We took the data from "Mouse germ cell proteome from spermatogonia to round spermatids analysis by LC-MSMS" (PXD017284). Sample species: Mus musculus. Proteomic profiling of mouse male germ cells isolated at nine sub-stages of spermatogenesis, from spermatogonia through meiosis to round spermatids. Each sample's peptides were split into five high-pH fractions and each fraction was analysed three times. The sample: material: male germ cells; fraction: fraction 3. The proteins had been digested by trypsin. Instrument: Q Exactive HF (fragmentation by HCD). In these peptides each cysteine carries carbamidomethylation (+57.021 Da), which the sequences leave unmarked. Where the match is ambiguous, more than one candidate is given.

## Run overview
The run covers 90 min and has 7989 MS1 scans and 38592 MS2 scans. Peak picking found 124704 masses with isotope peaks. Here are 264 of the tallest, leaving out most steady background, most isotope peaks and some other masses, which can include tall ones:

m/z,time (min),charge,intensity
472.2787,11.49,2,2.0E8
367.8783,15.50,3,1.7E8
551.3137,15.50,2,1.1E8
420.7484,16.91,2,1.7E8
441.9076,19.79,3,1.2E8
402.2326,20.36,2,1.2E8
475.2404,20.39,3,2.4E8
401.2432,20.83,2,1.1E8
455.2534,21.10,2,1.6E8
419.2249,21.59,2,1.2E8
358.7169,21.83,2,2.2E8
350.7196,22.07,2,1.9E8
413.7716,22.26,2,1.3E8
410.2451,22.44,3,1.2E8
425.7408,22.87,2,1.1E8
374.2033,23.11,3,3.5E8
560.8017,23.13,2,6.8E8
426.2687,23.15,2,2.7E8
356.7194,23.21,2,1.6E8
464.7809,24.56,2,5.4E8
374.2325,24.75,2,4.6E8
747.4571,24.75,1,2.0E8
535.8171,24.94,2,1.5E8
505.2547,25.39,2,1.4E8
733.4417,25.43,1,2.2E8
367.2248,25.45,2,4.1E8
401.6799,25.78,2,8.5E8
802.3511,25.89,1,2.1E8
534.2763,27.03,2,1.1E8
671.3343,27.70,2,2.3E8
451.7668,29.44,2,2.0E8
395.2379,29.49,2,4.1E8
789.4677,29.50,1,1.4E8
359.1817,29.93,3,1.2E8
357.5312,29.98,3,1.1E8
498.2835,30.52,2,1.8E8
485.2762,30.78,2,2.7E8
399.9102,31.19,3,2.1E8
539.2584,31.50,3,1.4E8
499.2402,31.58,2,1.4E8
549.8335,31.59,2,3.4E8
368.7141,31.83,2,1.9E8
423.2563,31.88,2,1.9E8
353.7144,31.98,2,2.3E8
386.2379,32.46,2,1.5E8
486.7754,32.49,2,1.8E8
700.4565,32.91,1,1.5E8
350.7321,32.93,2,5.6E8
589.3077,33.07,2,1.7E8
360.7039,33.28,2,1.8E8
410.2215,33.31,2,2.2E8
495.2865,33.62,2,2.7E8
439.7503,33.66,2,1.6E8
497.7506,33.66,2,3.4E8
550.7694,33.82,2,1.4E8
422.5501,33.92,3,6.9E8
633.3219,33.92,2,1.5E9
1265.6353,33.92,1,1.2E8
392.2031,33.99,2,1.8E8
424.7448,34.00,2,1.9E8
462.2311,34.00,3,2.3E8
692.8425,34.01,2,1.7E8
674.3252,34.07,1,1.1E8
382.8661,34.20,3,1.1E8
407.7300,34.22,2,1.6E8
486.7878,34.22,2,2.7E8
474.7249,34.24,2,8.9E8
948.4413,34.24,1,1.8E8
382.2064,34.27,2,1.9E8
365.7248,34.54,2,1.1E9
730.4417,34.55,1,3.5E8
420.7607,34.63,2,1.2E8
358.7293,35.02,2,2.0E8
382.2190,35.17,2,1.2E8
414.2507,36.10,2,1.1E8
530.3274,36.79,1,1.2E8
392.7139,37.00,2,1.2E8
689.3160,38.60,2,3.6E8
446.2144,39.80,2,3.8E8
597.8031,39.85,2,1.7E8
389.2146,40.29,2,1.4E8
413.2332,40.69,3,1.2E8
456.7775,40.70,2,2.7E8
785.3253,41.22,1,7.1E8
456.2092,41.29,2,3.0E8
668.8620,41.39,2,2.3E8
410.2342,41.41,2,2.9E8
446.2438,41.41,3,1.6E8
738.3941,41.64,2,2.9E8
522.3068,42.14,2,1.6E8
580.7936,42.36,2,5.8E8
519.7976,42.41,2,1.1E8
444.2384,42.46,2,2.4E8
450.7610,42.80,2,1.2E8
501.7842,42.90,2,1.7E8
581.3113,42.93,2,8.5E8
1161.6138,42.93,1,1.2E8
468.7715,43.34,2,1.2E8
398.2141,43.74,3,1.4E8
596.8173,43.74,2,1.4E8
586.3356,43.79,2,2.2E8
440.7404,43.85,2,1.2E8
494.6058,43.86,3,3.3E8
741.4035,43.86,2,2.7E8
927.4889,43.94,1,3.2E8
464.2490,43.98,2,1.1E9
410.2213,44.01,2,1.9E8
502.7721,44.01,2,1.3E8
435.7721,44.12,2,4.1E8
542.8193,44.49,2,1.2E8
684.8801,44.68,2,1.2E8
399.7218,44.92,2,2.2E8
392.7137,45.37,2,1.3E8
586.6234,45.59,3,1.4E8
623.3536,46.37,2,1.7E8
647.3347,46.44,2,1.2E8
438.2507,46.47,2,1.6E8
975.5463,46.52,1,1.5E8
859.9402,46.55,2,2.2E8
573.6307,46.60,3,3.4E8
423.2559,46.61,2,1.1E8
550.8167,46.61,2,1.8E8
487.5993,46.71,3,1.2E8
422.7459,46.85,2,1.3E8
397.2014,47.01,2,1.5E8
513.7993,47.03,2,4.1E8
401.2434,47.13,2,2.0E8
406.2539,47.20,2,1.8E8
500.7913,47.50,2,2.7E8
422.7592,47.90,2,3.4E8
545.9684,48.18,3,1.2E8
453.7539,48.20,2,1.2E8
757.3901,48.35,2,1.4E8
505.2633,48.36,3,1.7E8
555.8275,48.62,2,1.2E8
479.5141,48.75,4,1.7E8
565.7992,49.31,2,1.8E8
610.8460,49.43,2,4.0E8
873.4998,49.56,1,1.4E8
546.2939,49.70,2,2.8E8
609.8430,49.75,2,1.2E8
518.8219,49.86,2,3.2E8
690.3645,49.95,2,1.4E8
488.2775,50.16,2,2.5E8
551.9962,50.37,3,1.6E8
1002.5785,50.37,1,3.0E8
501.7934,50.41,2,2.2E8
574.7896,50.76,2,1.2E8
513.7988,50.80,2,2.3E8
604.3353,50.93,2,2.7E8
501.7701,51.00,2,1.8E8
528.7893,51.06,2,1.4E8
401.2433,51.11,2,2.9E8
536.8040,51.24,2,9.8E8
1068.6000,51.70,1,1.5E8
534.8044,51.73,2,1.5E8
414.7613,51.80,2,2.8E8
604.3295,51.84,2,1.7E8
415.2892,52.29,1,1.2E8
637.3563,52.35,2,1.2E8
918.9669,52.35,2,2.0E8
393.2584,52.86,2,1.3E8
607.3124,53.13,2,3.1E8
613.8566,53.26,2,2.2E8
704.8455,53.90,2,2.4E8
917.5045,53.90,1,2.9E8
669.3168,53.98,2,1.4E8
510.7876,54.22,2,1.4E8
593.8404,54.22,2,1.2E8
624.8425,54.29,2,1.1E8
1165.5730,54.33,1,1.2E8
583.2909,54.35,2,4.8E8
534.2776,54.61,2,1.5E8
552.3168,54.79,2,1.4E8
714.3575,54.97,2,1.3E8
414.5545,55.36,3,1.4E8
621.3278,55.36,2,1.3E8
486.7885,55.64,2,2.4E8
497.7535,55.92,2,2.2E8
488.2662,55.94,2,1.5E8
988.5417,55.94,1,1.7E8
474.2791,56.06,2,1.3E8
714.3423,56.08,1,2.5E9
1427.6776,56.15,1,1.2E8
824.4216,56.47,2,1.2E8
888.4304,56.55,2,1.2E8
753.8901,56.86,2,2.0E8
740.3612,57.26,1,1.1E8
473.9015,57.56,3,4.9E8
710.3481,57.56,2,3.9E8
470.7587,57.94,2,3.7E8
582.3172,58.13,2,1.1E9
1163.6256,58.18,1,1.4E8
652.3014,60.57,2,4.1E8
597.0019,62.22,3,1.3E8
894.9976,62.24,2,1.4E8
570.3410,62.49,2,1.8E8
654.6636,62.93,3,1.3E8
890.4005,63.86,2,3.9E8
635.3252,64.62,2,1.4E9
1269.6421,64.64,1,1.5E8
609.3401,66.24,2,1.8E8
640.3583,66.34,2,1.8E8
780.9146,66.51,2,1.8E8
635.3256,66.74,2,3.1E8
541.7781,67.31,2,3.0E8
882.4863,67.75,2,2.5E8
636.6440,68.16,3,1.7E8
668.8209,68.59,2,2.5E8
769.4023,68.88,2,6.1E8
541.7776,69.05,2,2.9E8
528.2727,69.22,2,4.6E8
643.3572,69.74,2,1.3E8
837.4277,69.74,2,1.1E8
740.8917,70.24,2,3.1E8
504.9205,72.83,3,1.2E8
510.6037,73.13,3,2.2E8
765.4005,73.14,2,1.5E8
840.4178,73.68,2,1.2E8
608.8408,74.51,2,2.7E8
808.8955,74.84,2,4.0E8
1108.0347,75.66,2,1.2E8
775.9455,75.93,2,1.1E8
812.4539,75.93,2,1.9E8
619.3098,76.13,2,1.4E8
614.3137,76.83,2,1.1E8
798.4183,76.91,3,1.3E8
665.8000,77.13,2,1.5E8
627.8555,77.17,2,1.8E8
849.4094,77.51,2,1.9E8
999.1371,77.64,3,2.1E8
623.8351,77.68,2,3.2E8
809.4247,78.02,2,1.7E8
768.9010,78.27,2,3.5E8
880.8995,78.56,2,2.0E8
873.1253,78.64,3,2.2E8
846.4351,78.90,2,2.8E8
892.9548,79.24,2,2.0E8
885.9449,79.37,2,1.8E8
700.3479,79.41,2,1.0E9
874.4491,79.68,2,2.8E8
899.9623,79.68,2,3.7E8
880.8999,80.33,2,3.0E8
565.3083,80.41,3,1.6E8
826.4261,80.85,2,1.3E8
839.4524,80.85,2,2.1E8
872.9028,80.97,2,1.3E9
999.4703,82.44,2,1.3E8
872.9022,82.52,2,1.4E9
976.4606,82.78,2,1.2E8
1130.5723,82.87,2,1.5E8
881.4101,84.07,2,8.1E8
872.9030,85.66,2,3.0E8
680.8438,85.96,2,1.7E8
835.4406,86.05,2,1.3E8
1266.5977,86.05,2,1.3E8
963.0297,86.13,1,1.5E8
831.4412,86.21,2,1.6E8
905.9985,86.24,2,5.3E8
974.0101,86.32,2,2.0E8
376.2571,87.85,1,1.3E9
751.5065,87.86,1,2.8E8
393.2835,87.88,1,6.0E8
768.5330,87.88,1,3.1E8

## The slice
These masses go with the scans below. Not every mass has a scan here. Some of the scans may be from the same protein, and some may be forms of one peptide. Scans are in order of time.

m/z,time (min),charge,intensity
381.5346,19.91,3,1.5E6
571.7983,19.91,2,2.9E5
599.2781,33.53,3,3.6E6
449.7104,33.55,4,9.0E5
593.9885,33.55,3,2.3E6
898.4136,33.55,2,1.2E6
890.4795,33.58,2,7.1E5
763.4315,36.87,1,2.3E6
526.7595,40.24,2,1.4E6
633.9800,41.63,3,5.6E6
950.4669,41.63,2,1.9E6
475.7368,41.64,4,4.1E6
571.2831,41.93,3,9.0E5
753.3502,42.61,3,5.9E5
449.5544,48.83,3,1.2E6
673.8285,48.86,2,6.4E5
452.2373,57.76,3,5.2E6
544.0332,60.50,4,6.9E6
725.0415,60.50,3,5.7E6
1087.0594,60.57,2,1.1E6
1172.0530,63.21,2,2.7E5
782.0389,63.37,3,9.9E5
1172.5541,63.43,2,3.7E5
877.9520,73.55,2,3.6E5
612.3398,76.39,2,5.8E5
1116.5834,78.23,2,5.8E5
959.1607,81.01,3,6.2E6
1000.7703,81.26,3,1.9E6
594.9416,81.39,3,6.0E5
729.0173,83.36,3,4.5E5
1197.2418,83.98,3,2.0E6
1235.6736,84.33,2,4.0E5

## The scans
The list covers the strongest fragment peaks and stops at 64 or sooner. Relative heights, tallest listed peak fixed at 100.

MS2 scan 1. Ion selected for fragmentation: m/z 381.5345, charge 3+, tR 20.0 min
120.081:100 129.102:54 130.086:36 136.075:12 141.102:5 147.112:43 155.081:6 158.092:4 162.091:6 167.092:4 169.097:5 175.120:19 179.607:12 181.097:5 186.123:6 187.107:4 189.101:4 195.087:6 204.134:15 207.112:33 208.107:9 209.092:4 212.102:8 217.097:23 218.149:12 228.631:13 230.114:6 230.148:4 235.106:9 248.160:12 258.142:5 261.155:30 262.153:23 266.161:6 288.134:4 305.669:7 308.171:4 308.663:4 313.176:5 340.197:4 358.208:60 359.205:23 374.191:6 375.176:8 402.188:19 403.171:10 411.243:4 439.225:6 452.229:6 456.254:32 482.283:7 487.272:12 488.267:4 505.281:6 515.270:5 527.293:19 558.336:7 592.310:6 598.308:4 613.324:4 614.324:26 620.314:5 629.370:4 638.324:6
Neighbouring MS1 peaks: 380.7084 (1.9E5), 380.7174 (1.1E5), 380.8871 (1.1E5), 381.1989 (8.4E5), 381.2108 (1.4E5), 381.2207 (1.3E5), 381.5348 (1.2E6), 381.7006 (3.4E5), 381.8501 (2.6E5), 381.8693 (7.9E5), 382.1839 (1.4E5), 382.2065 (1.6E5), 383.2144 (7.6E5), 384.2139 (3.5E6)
Best hit: HKGEVSFPGGK 0.99
Fragment ions: 120.081 immonium F, 358.208 y4, 129.102 y1-H2O, 147.112 y1, 130.086 y1-NH3, 261.155 y3, 204.134 y2, 179.607 y4++, 212.102 internal-PGG, 505.281 y5, 452.229 b4, 266.161 b2, 592.310 y6, 186.123 y2-H2O, 439.225 y9++, 638.324 b6, 620.314 b6-H2O, 340.197 y4-H2O, 187.107 y2-NH3

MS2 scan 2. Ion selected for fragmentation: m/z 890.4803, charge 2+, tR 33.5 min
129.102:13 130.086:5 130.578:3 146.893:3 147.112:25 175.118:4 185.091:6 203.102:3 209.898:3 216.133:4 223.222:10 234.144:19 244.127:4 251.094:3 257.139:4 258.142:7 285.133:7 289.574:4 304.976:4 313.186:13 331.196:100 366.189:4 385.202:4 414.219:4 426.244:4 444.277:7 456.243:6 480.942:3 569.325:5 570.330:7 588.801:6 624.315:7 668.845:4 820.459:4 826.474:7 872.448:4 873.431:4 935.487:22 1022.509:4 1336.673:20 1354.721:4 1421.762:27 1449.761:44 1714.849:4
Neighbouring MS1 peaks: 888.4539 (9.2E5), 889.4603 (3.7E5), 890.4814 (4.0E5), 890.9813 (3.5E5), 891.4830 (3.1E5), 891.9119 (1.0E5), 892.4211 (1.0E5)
Best hit: ATPRPTPVN[+0.9840]SATAALPSK 0.90
Fragment ions: 331.196 y3, 1449.761 b15, 1421.762 a15, 147.112 y1, 935.487 b9, 1336.673 b14, 234.144 y2, 313.186 y3-H2O, 129.102 y1-H2O, 444.277 y4, 624.315 b13-H2O++, 588.801 b12-H2O++, 185.091 internal-PS, 130.086 y1-NH3, 569.325 y6-NH3, 426.244 b4, 1354.721 y14, 216.133 y2-H2O, 244.127 internal-ATA, 1022.509 b10, 668.845 b14++, 820.459 b8

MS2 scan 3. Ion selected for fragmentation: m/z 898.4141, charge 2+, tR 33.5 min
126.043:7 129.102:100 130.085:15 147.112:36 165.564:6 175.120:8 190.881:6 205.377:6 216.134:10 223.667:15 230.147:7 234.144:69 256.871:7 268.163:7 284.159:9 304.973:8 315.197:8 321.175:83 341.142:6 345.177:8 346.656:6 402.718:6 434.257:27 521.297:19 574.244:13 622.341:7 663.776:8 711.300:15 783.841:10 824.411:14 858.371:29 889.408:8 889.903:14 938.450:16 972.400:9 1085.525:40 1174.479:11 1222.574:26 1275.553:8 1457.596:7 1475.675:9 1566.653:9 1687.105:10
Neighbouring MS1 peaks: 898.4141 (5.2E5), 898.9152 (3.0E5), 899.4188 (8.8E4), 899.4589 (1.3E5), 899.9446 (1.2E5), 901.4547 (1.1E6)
Best hit: TKDNDHFNAMTSLSSK 0.99
Fragment ions: 129.102 y1-H2O, 321.175 y3, 234.144 y2, 1085.525 y10, 147.112 y1, 858.371 b7, 434.257 y4, 1222.574 y11, 521.297 y5, 938.450 y9, 711.300 b6, 130.085 y1-NH3, 889.903 parent-NH3++, 824.411 y8, 574.244 b5, 1174.479 b10, 216.134 y2-H2O, 783.841 y14++, 972.400 b8, 1566.653 y14, 1475.675 b13, 345.177 b3, 1275.553 b11, 889.408 parent-H2O++, 622.341 y6, 230.147 b2

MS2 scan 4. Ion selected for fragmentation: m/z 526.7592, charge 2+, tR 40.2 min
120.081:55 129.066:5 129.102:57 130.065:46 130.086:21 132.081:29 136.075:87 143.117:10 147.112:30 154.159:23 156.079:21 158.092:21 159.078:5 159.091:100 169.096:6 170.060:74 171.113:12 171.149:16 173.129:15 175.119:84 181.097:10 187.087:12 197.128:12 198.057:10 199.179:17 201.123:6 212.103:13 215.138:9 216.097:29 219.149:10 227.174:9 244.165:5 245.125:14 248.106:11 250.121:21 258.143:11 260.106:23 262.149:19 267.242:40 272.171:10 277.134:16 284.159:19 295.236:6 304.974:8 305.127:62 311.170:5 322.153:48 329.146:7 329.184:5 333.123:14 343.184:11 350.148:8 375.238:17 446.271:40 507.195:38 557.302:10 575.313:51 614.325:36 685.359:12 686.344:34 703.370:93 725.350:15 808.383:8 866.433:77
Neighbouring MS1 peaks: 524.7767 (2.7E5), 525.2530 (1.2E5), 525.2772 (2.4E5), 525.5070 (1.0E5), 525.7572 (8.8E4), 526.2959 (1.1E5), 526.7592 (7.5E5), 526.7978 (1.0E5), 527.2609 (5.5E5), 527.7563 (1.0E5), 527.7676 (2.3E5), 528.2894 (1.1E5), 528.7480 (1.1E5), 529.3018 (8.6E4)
Best hit: WYQEALSR 0.99
Fragment ions: 159.091 immonium W, 703.370 y6, 136.075 immonium Y, 175.119 y1, 866.433 y7, 575.313 y5, 322.153 a2, 446.271 y4, 686.344 y6-NH3, 158.092 y1-NH3, 262.149 y2, 375.238 y3, 173.129 internal-LS-CO, 245.125 y2-NH3, 685.359 y6-H2O, 343.184 y6-H2O++, 557.302 y5-H2O, 350.148 b2, 329.146 internal-QEA, 201.123 internal-LS

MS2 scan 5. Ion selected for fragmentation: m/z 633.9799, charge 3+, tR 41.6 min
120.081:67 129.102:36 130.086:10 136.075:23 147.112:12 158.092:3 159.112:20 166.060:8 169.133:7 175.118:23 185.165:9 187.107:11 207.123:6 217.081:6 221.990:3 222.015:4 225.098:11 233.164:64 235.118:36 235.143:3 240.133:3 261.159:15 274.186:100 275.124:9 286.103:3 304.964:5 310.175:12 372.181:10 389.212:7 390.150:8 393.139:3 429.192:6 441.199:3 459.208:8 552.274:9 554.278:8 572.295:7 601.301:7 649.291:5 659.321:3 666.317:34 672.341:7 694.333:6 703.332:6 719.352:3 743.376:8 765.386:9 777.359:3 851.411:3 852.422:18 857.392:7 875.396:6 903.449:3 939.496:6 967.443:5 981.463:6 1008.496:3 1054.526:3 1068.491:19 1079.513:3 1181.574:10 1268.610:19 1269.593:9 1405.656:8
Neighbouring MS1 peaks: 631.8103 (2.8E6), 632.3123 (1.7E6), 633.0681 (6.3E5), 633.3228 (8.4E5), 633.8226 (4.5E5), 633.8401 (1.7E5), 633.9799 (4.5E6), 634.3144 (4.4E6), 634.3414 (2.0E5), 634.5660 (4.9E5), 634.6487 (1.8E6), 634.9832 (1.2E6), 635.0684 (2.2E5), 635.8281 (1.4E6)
Best hit: IFPHHSISESVNYDVR 0.99
Fragment ions: 274.186 y2, 120.081 immonium F, 233.164 a2, 235.118 internal-PH, 666.317 y5, 136.075 immonium Y, 175.118 y1, 159.112 internal-SV-CO, 1068.491 y9, 1268.610 y11, 852.422 y7, 261.159 b2, 225.098 internal-HS, 187.107 internal-SV, 1181.574 y10, 552.274 y4, 765.386 y6, 275.124 internal-HH, 1405.656 y12, 459.208 internal-PHHS, 389.212 y3, 572.295 internal-PHHSI, 981.463 y8, 703.332 y12++, 207.123 internal-PH-CO, 217.081 internal-SE, 694.333 y12-H2O++, 649.291 y5-NH3, 158.092 y1-NH3, 393.139 internal-NYD, 719.352 b6, 659.321 internal-PHHSIS

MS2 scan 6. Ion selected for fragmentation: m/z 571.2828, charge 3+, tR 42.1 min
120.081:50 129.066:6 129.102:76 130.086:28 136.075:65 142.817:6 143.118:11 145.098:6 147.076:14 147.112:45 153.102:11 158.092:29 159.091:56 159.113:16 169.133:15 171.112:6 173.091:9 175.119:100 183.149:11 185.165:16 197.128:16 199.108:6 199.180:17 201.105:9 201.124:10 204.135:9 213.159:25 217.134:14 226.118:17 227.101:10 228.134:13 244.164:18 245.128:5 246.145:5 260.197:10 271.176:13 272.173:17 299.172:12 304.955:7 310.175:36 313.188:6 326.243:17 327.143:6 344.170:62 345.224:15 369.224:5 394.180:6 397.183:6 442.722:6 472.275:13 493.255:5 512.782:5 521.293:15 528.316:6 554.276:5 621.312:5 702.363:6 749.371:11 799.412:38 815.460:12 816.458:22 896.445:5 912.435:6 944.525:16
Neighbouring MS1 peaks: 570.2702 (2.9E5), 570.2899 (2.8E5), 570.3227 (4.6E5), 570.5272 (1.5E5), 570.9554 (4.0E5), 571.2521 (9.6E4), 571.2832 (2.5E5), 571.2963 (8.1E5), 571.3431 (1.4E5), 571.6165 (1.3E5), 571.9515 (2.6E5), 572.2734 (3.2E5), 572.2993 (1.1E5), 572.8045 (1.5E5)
Best hit: VQQHQQYPMPELGR isolated at M+1 0.99
Fragment ions: 175.119 y1, 136.075 immonium Y, 799.412 y7, 158.092 y1-NH3, 345.224 y3, 228.134 b2, 749.371 b6, 912.435 b7, 702.363 y6, 621.312 b5, 493.255 b4

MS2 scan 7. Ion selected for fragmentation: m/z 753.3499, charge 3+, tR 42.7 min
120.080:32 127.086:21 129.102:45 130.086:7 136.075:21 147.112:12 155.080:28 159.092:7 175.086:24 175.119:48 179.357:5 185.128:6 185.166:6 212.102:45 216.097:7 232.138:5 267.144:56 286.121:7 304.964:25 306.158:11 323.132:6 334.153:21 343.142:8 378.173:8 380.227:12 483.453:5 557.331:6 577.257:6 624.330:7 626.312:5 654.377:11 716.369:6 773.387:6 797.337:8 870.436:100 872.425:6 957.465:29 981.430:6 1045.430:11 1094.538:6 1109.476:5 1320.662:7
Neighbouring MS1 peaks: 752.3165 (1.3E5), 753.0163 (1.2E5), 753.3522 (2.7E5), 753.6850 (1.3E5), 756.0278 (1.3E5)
Best hit: GPGMLQSYSQNHSPGAAGNLDR isolated at M+1 0.90
Fragment ions: 870.436 y9, 175.119 y1, 212.102 b3, 957.465 y10, 155.080 b2, 136.075 immonium Y, 127.086 a2, 343.142 b4, 286.121 internal-PGM, 216.097 internal-QS, 773.387 y8, 716.369 y7, 1094.538 y11

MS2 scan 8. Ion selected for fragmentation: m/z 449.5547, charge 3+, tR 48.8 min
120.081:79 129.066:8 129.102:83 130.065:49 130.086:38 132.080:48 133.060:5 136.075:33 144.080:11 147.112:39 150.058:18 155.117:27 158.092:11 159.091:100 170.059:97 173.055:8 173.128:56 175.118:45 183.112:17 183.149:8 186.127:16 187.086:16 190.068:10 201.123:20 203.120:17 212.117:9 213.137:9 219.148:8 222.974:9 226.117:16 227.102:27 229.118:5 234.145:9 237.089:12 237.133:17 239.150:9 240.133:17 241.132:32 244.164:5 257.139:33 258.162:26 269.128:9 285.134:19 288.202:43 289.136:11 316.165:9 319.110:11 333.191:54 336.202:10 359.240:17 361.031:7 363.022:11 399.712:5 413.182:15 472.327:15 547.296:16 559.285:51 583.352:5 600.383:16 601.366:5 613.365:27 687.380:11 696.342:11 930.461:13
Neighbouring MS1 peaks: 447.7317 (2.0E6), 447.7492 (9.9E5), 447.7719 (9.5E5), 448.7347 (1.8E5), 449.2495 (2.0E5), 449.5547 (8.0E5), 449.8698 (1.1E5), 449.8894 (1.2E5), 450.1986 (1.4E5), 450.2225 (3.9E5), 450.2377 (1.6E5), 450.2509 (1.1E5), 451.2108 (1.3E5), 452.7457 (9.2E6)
Best hit: WVMDQKPEWK 0.99
Fragment ions: 159.091 immonium W, 129.102 y1-H2O, 333.191 y2, 559.285 y4, 147.112 y1, 130.086 y1-NH3, 258.162 a2, 413.182 internal-PEW, 930.461 y7, 687.380 y5, 316.165 y2-NH3, 399.712 y6-NH3++

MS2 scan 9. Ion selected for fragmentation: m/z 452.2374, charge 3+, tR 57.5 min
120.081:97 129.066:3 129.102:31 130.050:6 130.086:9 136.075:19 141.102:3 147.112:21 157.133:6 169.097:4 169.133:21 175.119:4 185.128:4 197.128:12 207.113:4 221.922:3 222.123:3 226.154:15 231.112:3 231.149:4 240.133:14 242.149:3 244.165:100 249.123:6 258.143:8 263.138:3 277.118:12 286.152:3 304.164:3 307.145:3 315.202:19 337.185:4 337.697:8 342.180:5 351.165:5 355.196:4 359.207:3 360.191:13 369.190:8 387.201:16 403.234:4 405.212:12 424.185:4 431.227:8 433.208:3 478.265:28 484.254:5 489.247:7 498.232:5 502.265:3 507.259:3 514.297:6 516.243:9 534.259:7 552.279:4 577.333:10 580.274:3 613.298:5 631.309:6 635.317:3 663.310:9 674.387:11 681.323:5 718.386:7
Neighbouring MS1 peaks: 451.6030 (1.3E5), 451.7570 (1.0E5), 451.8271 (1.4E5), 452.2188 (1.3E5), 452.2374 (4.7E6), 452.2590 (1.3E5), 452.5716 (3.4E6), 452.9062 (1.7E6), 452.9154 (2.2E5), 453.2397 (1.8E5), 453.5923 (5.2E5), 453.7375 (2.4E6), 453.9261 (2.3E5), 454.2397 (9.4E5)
Best hit: EKFEFPVYAPK 0.99
Fragment ions: 244.165 y2, 120.081 immonium F, 129.102 y1-H2O, 478.265 y4, 147.112 y1, 169.133 internal-PV-CO, 136.075 immonium Y, 315.202 y3, 387.201 b3-H2O, 226.154 y2-H2O, 240.133 b2-H2O, 360.191 internal-PVY, 405.212 b3, 197.128 internal-PV, 277.118 internal-FE, 674.387 y6, 577.333 y5, 663.310 b5-H2O, 130.086 y1-NH3, 516.243 b4-H2O, 258.143 b2, 337.697 y6++, 431.227 internal-PVYA, 534.259 b4, 249.123 internal-FE-CO, 681.323 b5, 169.097 internal-AP, 552.279 internal-KFEF, 424.185 internal-FEF, 507.259 internal-FPVY, 141.102 internal-AP-CO, 263.138 internal-VY

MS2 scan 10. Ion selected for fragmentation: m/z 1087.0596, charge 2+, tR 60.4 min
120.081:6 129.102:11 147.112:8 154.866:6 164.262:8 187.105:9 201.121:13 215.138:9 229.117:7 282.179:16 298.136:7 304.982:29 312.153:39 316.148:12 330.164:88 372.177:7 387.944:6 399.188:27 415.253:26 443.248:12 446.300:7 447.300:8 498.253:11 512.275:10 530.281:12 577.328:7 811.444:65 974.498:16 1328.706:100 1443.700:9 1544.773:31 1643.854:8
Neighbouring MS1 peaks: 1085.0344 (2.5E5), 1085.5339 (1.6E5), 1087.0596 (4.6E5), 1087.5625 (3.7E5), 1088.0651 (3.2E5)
Best hit: LTDISVTDPEKYPHMLSVK 0.99
Fragment ions: 1328.706 y11, 330.164 b3, 811.444 y7, 312.153 b3-H2O, 1544.773 y13, 415.253 a4, 974.498 y8, 201.121 internal-IS, 530.281 b5, 443.248 b4, 316.148 internal-DIS, 129.102 y1-H2O, 512.275 b5-H2O, 187.105 internal-SV, 215.138 b2, 1643.854 y14, 147.112 y1, 298.136 internal-DIS-H2O, 446.300 y4, 577.328 y5, 229.117 internal-DI

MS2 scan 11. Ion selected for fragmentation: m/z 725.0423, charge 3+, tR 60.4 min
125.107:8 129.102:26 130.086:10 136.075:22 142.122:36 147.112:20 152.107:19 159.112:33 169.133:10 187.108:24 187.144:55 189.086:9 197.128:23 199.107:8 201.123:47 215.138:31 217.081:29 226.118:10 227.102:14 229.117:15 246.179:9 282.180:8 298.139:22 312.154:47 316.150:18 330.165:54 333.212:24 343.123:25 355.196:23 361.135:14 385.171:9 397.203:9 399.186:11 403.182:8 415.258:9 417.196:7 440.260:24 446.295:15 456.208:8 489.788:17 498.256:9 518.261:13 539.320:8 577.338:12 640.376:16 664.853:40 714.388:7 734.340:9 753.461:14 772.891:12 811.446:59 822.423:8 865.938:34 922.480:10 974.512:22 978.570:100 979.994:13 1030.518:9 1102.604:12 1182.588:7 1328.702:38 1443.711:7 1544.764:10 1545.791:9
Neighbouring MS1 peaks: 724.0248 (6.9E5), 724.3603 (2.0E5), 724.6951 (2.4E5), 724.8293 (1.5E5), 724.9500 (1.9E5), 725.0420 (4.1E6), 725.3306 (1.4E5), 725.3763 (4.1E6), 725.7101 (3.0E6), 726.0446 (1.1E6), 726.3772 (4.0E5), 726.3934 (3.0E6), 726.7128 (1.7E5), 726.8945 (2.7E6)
Same neutral mass as scan 10, at another charge and at about the same time. Recurring here: scan 10's b3, y1, y4, y5, y7, y8, y11 and y13.
Best hit: LTDISVTDPEKYPHMLSVK 0.99
Fragment ions: 811.446 y7, 187.144 a2, 330.165 b3, 201.123 internal-IS, 312.154 b3-H2O, 664.853 y11++, 1328.702 y11, 865.938 y15++, 159.112 internal-SV-CO, 215.138 b2, 217.081 internal-TD, 129.102 y1-H2O, 333.212 y3, 187.108 internal-SV, 197.128 b2-H2O, 355.196 internal-PEK, 136.075 immonium Y, 974.512 y8, 298.139 internal-DIS-H2O, 147.112 y1, 316.150 internal-DIS, 446.295 y4, 229.117 internal-DI, 227.102 internal-PE, 979.994 y17++, 518.261 internal-PEKY, 1102.604 y9, 772.891 y13++, 577.338 y5, 922.480 y16++, 130.086 y1-NH3, 1544.764 y13, 189.086 internal-TD-CO, 1030.518 y18++, 246.179 y2, 403.182 internal-SVTD, 199.107 internal-PE-CO, 822.423 y14++, 714.388 y6, 417.196 internal-TDIS, 1182.588 b11-NH3, 1443.711 y12

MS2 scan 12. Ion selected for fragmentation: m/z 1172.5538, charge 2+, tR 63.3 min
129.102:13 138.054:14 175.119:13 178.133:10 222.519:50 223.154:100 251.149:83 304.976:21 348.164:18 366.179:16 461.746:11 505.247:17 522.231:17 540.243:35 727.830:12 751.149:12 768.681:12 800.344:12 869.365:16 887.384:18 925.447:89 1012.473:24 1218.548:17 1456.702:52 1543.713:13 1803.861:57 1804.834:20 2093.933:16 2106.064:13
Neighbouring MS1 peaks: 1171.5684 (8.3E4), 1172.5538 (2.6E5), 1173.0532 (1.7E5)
Best hit: HIDSSPYSPAYLSPPPESGWR isolated at M+1 0.99
Fragment ions: 223.154 a2, 925.447 y8, 251.149 b2, 1803.861 y16, 1456.702 y13, 540.243 b5, 1012.473 y9, 348.164 b3-H2O, 887.384 b8, 522.231 b5-H2O, 505.247 y4, 1218.548 b11, 366.179 b3, 869.365 b8-H2O, 175.119 y1, 800.344 b7

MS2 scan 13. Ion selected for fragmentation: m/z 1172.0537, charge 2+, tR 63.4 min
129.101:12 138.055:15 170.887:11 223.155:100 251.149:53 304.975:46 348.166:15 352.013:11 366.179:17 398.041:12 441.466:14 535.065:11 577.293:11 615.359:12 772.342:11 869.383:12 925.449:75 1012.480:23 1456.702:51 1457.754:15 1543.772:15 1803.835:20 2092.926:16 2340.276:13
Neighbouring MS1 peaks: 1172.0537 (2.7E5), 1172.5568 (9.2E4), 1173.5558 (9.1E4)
Best hit: HIDSSPYSPAYLSPPPESGWR 0.90
Fragment ions: 223.155 a2, 925.449 y8, 251.149 b2, 1456.702 y13, 1012.480 y9, 1803.835 y16, 366.179 b3, 2092.926 y19, 1543.772 y14, 348.166 b3-H2O, 869.383 b8-H2O

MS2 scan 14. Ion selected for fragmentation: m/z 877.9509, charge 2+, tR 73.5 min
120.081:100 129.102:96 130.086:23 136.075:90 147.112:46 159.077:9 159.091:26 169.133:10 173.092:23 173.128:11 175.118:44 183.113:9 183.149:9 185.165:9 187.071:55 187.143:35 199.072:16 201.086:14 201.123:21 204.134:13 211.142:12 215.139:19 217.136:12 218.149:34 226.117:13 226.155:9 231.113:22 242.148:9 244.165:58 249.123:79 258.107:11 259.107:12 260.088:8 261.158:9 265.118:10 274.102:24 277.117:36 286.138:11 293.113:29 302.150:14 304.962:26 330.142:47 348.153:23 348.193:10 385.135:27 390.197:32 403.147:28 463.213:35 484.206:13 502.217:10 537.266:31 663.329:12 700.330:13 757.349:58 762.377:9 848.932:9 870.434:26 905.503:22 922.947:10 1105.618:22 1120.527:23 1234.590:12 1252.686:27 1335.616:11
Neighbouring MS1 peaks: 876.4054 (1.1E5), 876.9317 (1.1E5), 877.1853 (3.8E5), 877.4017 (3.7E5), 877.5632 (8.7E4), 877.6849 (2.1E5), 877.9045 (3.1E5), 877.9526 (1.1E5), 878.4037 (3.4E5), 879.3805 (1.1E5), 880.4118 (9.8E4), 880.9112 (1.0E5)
Best hit: ESGEVFSIIQEYKPK isolated at M+1 0.99
Fragment ions: 120.081 immonium F, 129.102 y1-H2O, 136.075 immonium Y, 244.165 y2, 147.112 y1, 463.213 internal-EVFS, 403.147 b4, 385.135 b4-H2O, 1252.686 y10, 274.102 b3, 130.086 y1-NH3, 1105.618 y9, 905.503 y7, 199.072 b2-H2O, 484.206 b5-H2O, 286.138 internal-GEV, 348.193 internal-FSI, 502.217 b5, 226.155 y2-H2O

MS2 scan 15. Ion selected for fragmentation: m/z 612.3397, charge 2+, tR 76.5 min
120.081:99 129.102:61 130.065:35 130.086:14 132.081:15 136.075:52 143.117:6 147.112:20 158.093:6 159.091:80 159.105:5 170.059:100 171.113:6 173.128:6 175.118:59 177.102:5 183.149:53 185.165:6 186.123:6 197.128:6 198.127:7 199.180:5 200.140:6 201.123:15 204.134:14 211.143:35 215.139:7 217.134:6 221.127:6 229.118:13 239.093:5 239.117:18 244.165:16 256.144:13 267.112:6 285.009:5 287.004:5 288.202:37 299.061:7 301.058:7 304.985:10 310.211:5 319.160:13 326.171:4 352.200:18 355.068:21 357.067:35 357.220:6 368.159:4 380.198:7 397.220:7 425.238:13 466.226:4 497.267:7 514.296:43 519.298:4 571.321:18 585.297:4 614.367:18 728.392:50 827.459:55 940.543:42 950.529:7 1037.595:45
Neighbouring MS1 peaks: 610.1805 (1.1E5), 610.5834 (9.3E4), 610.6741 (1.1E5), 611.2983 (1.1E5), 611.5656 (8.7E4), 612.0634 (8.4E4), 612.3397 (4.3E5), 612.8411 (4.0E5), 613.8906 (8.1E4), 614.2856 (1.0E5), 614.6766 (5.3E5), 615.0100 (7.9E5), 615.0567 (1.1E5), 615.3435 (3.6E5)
Best hit: WPLVDVPLER 0.99
Fragment ions: 159.091 immonium W, 175.118 y1, 827.459 y7, 728.392 y6, 1037.595 y9, 514.296 y4, 940.543 y8, 425.238 internal-PLVD, 256.144 a2, 497.267 y4-NH3, 397.220 b3, 158.093 y1-NH3, 310.211 internal-PLV, 519.298 y9++

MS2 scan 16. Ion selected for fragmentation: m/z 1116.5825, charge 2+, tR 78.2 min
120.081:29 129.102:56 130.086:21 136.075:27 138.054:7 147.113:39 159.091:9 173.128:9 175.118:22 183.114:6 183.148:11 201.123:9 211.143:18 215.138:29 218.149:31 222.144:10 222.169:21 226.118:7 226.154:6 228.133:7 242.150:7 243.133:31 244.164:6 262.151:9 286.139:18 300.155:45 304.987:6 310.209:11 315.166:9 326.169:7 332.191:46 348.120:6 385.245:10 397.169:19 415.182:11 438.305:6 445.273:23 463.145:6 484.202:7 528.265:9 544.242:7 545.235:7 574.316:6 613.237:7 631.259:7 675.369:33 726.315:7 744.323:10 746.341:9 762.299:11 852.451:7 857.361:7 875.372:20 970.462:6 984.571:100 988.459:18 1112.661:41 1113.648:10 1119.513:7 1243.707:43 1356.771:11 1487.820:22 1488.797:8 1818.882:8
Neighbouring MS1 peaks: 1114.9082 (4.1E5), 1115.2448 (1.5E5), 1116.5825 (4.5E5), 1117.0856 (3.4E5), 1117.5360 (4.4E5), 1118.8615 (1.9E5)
Best hit: IEGLDSEMIMKPLVTEINAK isolated at M+1 0.99
Fragment ions: 984.571 y9, 129.102 y1-H2O, 332.191 y3, 300.155 b3, 1243.707 y11, 1112.661 y10, 147.113 y1, 675.369 y6, 243.133 b2, 218.149 y2, 215.138 a2, 445.273 y4, 1487.820 y13, 130.086 y1-NH3, 875.372 b8, 988.459 b9, 211.143 internal-PL, 286.139 internal-GLD, 310.209 internal-PLV, 415.182 internal-EGLD, 1356.771 y12, 183.148 internal-PL-CO, 201.123 y2-NH3, 315.166 y3-NH3, 528.265 b5, 857.361 b8-H2O, 228.133 internal-IN, 852.451 y15++, 1119.513 b10, 574.316 y5, 463.145 internal-DSEM, 348.120 internal-SEM, 438.305 internal-KPLV, 970.462 b9-H2O, 226.154 internal-KP

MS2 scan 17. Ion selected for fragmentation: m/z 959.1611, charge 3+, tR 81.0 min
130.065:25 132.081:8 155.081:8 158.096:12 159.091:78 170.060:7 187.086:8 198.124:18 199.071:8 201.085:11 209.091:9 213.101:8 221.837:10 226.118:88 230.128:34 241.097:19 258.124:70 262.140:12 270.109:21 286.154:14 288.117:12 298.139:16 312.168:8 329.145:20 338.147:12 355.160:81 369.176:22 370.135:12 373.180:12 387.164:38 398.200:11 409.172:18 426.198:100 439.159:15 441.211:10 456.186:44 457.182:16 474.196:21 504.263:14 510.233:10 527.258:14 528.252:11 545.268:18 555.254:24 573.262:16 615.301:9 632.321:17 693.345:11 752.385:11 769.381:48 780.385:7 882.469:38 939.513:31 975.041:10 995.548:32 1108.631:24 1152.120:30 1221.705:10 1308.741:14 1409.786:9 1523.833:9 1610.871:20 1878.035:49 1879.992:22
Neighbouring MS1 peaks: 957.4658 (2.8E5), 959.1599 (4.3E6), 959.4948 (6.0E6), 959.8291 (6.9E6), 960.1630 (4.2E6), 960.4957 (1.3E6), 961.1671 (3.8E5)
Best hit: WAESVPQEAPGLSNTSLIILHQLEDK 0.99
Fragment ions: 426.198 internal-PQEA, 226.118 internal-PQ, 355.160 internal-PQE, 159.091 immonium W, 258.124 b2, 1878.035 y17, 769.381 y6, 456.186 b4-H2O, 387.164 b3, 882.469 y7, 230.128 a2, 995.548 y8, 939.513 y17++, 1152.120 y21++, 555.254 b5-H2O, 1108.631 y9, 474.196 b4, 270.109 internal-AES-H2O, 1610.871 y14, 329.145 internal-QEA, 198.124 internal-PQ-CO, 545.268 a5, 632.321 y5, 298.139 internal-EAP, 573.262 b5, 504.263 y4, 1308.741 y11, 288.117 internal-AES, 262.140 y2, 201.085 internal-AE, 1221.705 y10, 975.041 y18++, 1523.833 y13, 1409.786 y12, 615.301 y5-NH3, 155.081 internal-PG, 187.086 y3-H2O++

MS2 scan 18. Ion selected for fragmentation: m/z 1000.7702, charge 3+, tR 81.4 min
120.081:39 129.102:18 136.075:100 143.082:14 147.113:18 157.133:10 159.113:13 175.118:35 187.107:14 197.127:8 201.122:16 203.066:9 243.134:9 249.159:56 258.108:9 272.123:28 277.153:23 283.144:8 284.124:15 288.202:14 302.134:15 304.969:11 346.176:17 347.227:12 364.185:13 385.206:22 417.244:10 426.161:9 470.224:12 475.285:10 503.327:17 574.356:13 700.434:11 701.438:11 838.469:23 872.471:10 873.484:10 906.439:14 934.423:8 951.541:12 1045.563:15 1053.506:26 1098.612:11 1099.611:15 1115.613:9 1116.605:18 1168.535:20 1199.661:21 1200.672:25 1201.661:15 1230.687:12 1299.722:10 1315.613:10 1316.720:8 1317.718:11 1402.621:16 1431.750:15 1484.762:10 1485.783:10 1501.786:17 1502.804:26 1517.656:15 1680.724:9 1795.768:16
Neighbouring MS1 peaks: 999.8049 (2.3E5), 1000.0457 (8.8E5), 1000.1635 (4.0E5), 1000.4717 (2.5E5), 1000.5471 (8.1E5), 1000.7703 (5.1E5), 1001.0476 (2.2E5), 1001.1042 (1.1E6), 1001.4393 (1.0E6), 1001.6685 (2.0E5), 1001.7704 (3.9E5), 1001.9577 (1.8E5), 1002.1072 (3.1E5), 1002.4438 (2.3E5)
Best hit: LYSVDSVMFYDYDSFDFCQDSLKR 0.99
Fragment ions: 136.075 immonium Y, 249.159 a2, 120.081 immonium F, 175.118 y1, 1053.506 y8, 277.153 b2, 1168.535 y9, 503.327 y4, 346.176 b3-H2O, 1402.621 y11, 1795.768 y14, 302.134 internal-SVD, 1517.656 y12, 284.124 internal-SVD-H2O, 906.439 y7, 364.185 b3, 1315.613 y10, 1680.724 y13, 426.161 internal-FYD
Likely interfering peptide: QELEQHSVDTASTSDAVTFITYVQSLK, 3+, precursor 999.83. Ions: 147.113 y1, 258.108 b2, 347.227 y3, 475.285 y4, 574.356 y5, 951.541 y8, 1098.612 y9, 1199.661 y10

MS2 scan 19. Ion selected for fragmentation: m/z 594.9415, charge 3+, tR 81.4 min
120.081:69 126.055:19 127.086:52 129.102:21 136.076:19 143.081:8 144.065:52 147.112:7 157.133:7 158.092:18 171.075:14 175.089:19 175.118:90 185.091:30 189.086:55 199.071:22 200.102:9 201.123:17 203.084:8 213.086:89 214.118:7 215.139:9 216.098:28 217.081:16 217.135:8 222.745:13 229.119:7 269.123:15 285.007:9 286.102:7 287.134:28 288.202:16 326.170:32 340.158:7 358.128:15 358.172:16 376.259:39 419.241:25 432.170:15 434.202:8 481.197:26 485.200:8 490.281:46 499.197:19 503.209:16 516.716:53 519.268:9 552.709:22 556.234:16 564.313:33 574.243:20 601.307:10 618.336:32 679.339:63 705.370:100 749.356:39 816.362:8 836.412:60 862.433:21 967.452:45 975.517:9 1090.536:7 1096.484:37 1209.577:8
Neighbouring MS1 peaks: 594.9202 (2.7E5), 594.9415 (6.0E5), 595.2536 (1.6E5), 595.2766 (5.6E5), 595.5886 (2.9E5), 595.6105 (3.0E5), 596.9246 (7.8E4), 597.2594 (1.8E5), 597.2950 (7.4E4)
Best hit: DTSGAAALEMMSQAMIR 0.99
Fragment ions: 705.370 y6, 175.118 y1, 836.412 y7, 189.086 a2, 490.281 y4, 967.452 y8, 1096.484 y9, 618.336 y5, 287.134 internal-SQA, 216.098 internal-SQ, 419.241 y3, 199.071 b2-H2O, 574.243 b7, 175.089 internal-AM-CO, 158.092 y1-NH3, 217.081 b2, 556.234 b7-H2O, 503.209 b6, 288.202 y2, 269.123 internal-SQA-H2O, 432.170 b5, 601.307 y5-NH3, 200.102 internal-QA, 143.081 internal-AA, 203.084 internal-AM, 485.200 b6-H2O, 1209.577 y10, 816.362 b9, 286.102 b3-H2O, 214.118 internal-AAA

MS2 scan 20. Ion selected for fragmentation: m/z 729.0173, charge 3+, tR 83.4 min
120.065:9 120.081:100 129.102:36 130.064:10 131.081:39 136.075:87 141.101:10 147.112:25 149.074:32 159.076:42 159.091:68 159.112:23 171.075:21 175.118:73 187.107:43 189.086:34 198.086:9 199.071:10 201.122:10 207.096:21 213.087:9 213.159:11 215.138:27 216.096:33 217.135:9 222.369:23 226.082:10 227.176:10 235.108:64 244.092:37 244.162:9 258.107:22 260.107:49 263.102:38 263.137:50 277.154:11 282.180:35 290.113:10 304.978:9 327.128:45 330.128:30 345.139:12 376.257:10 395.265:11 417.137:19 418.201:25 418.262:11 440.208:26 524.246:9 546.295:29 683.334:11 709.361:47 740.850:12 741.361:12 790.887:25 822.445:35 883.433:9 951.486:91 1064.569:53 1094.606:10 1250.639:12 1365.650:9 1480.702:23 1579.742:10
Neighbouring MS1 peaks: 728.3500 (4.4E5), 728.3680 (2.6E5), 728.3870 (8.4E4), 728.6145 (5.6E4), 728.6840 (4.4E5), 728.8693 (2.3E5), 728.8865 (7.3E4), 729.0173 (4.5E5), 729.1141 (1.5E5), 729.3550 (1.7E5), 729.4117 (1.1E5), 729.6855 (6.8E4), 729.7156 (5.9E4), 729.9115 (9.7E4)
Best hit: SAMQSVVDDWIELYKQDR isolated at M+2 0.99
Fragment ions: 951.486 y7, 136.075 immonium Y, 175.118 y1, 159.091 immonium W, 1064.569 y8, 709.361 y5, 159.076 b2, 131.081 a2, 822.445 y6, 330.128 internal-VDD, 546.295 y4, 418.201 y3, 1480.702 y11, 417.137 internal-DDW, 1250.639 y9, 740.850 y11++, 683.334 y10++, 290.113 b3, 1579.742 y12, 883.433 b15++, 1365.650 y10

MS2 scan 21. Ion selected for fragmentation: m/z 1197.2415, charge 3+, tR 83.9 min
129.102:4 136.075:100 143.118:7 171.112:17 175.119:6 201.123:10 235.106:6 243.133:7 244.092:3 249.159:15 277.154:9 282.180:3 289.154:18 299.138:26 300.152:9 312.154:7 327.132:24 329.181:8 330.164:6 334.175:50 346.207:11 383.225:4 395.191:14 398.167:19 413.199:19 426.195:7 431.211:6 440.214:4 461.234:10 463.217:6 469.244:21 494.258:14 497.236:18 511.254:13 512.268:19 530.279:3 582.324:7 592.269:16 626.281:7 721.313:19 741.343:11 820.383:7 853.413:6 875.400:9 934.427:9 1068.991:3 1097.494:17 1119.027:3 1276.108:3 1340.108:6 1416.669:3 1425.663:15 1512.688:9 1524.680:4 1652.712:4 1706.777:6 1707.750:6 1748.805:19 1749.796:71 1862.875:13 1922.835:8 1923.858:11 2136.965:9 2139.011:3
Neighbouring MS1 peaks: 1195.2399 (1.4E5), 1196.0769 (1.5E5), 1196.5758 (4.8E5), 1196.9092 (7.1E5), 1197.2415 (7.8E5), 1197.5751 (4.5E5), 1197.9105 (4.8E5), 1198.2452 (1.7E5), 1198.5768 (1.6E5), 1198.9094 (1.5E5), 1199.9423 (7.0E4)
Best hit: VAYYIEGIENTVVTLSEGHSSQIYNVEMDQAK isolated at M+2 0.98
Fragment ions: 136.075 immonium Y, 334.175 b3, 299.138 internal-YY-CO, 327.132 internal-YY, 469.244 a4, 721.313 y6, 398.167 internal-AYY, 497.236 b4, 171.112 b2, 1097.494 y9, 592.269 y5, 249.159 internal-YI-CO, 1425.663 y12, 511.254 internal-AYYI, 346.207 y3, 461.234 y4, 201.123 y2-NH3, 300.152 internal-IEG, 934.427 y8, 277.154 internal-YI, 1512.688 y13, 2136.965 y19, 1922.835 y17, 329.181 y3-NH3, 143.118 a2, 312.154 internal-LSE-H2O, 820.383 y7, 243.133 internal-IE, 330.164 internal-LSE, 431.211 internal-TLSE, 1706.777 y15, 235.106 internal-AY, 463.217 internal-YIEG, 1340.108 y24++, 440.214 internal-YYI, 129.102 y1-H2O, 244.092 internal-EN, 1068.991 y19++, 1416.669 y26-NH3++

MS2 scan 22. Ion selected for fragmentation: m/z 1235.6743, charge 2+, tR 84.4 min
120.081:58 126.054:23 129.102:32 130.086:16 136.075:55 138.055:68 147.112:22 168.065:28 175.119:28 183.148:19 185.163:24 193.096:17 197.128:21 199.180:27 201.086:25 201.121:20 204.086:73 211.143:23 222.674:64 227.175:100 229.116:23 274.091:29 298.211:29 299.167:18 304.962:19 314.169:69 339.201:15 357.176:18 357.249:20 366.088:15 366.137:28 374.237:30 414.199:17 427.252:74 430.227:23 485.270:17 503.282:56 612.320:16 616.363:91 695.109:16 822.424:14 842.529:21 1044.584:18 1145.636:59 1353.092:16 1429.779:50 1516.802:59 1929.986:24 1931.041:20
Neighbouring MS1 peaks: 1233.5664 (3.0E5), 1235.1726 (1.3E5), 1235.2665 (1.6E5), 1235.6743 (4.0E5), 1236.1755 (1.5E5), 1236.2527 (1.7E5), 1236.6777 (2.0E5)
Best hit: LIAELGQDLSGNITSDLILENIK isolated at M+1 0.99
Fragment ions: 227.175 b2, 616.363 y5, 427.252 b4, 314.169 internal-IAE, 1516.802 y14, 1145.636 y10, 503.282 y4, 1429.779 y13, 129.102 y1-H2O, 374.237 y3, 298.211 b3, 199.180 a2, 201.086 internal-AE, 1929.986 y18, 229.116 internal-DL, 147.112 y1, 842.529 y7, 201.121 internal-LS, 1044.584 y9, 357.176 internal-QDL, 299.167 internal-LGQ, 485.270 y4-H2O, 414.199 internal-LGQD, 130.086 y1-NH3, 822.424 b8-H2O

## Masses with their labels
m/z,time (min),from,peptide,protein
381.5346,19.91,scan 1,HKGEVSFPGGK,Nudt8
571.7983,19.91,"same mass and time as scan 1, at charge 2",HKGEVSFPGGK,Nudt8
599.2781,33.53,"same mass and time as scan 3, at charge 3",TKDNDHFNAMTSLSSK,Vps13a
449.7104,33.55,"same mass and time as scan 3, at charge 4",TKDNDHFNAMTSLSSK,Vps13a
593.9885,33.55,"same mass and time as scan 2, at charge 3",ATPRPTPVN[+0.9840]SATAALPSK,Tcof1
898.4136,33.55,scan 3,TKDNDHFNAMTSLSSK,Vps13a
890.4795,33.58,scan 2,ATPRPTPVN[+0.9840]SATAALPSK,Tcof1
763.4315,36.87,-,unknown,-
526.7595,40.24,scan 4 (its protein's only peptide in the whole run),WYQEALSR,Pus7l (rests on one peptide)
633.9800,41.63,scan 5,IFPHHSISESVNYDVR,Nup133
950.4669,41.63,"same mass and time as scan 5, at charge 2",IFPHHSISESVNYDVR,Nup133
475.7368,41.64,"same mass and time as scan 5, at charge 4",IFPHHSISESVNYDVR,Nup133
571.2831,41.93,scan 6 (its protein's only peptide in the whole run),VQQHQQYPMPELGR isolated at M+1,Garre1 (rests on one peptide)
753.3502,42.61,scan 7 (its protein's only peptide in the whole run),GPGMLQSYSQNHSPGAAGNLDR isolated at M+1,Nutm1 (rests on one peptide)
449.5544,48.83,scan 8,WVMDQKPEWK,Trank1
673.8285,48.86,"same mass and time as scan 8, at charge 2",WVMDQKPEWK,Trank1
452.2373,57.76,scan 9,EKFEFPVYAPK,Tm9sf5
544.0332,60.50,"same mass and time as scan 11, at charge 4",LTDISVTDPEKYPHMLSVK,Lsm2
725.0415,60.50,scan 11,LTDISVTDPEKYPHMLSVK,Lsm2
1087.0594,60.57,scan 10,LTDISVTDPEKYPHMLSVK,Lsm2
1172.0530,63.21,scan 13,HIDSSPYSPAYLSPPPESGWR,Crtc2
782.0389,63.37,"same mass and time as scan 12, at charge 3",HIDSSPYSPAYLSPPPESGWR isolated at M+1,Crtc2
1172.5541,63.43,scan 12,HIDSSPYSPAYLSPPPESGWR isolated at M+1,Crtc2
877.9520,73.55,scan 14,ESGEVFSIIQEYKPK isolated at M+1,Trank1
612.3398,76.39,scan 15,WPLVDVPLER,Trank1
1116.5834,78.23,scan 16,IEGLDSEMIMKPLVTEINAK isolated at M+1,Vps13a
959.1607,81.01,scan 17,WAESVPQEAPGLSNTSLIILHQLEDK,Nup133
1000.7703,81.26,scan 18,LYSVDSVMFYDYDSFDFCQDSLKR,Tm9sf5
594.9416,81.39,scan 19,DTSGAAALEMMSQAMIR,Paf1
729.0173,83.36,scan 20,SAMQSVVDDWIELYKQDR isolated at M+2,Stag1
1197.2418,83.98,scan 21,VAYYIEGIENTVVTLSEGHSSQIYNVEMDQAK isolated at M+2,Vps13a
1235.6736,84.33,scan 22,LIAELGQDLSGNITSDLILENIK isolated at M+1,Thoc2

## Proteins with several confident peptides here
- Scans 3, 16 and 21: 3 peptides of Intermembrane lipid transfer protein VPS13A (Vps13a, Q5H8C4). These scans cover residues 1073-1092, 1915-1930 and 2114-2145 of its 3166 residues.
- Scans 5 and 17: 2 peptides of Nuclear pore complex protein Nup133 (Nup133, Q8R0G9). These scans cover residues 66-81 and 578-603 of its 1155 residues.
- Scans 8, 14 and 15: 3 peptides of TPR and ankyrin repeat-containing protein 1 (Trank1, Q8BV79). These scans cover residues 351-360, 1681-1690 and 2528-2542 of its 2999 residues.
- Scans 9 and 18: 2 peptides of Transmembrane 9 superfamily member (Tm9sf5, A2AFI6). These scans cover residues 75-98 and 504-514 of its 671 residues.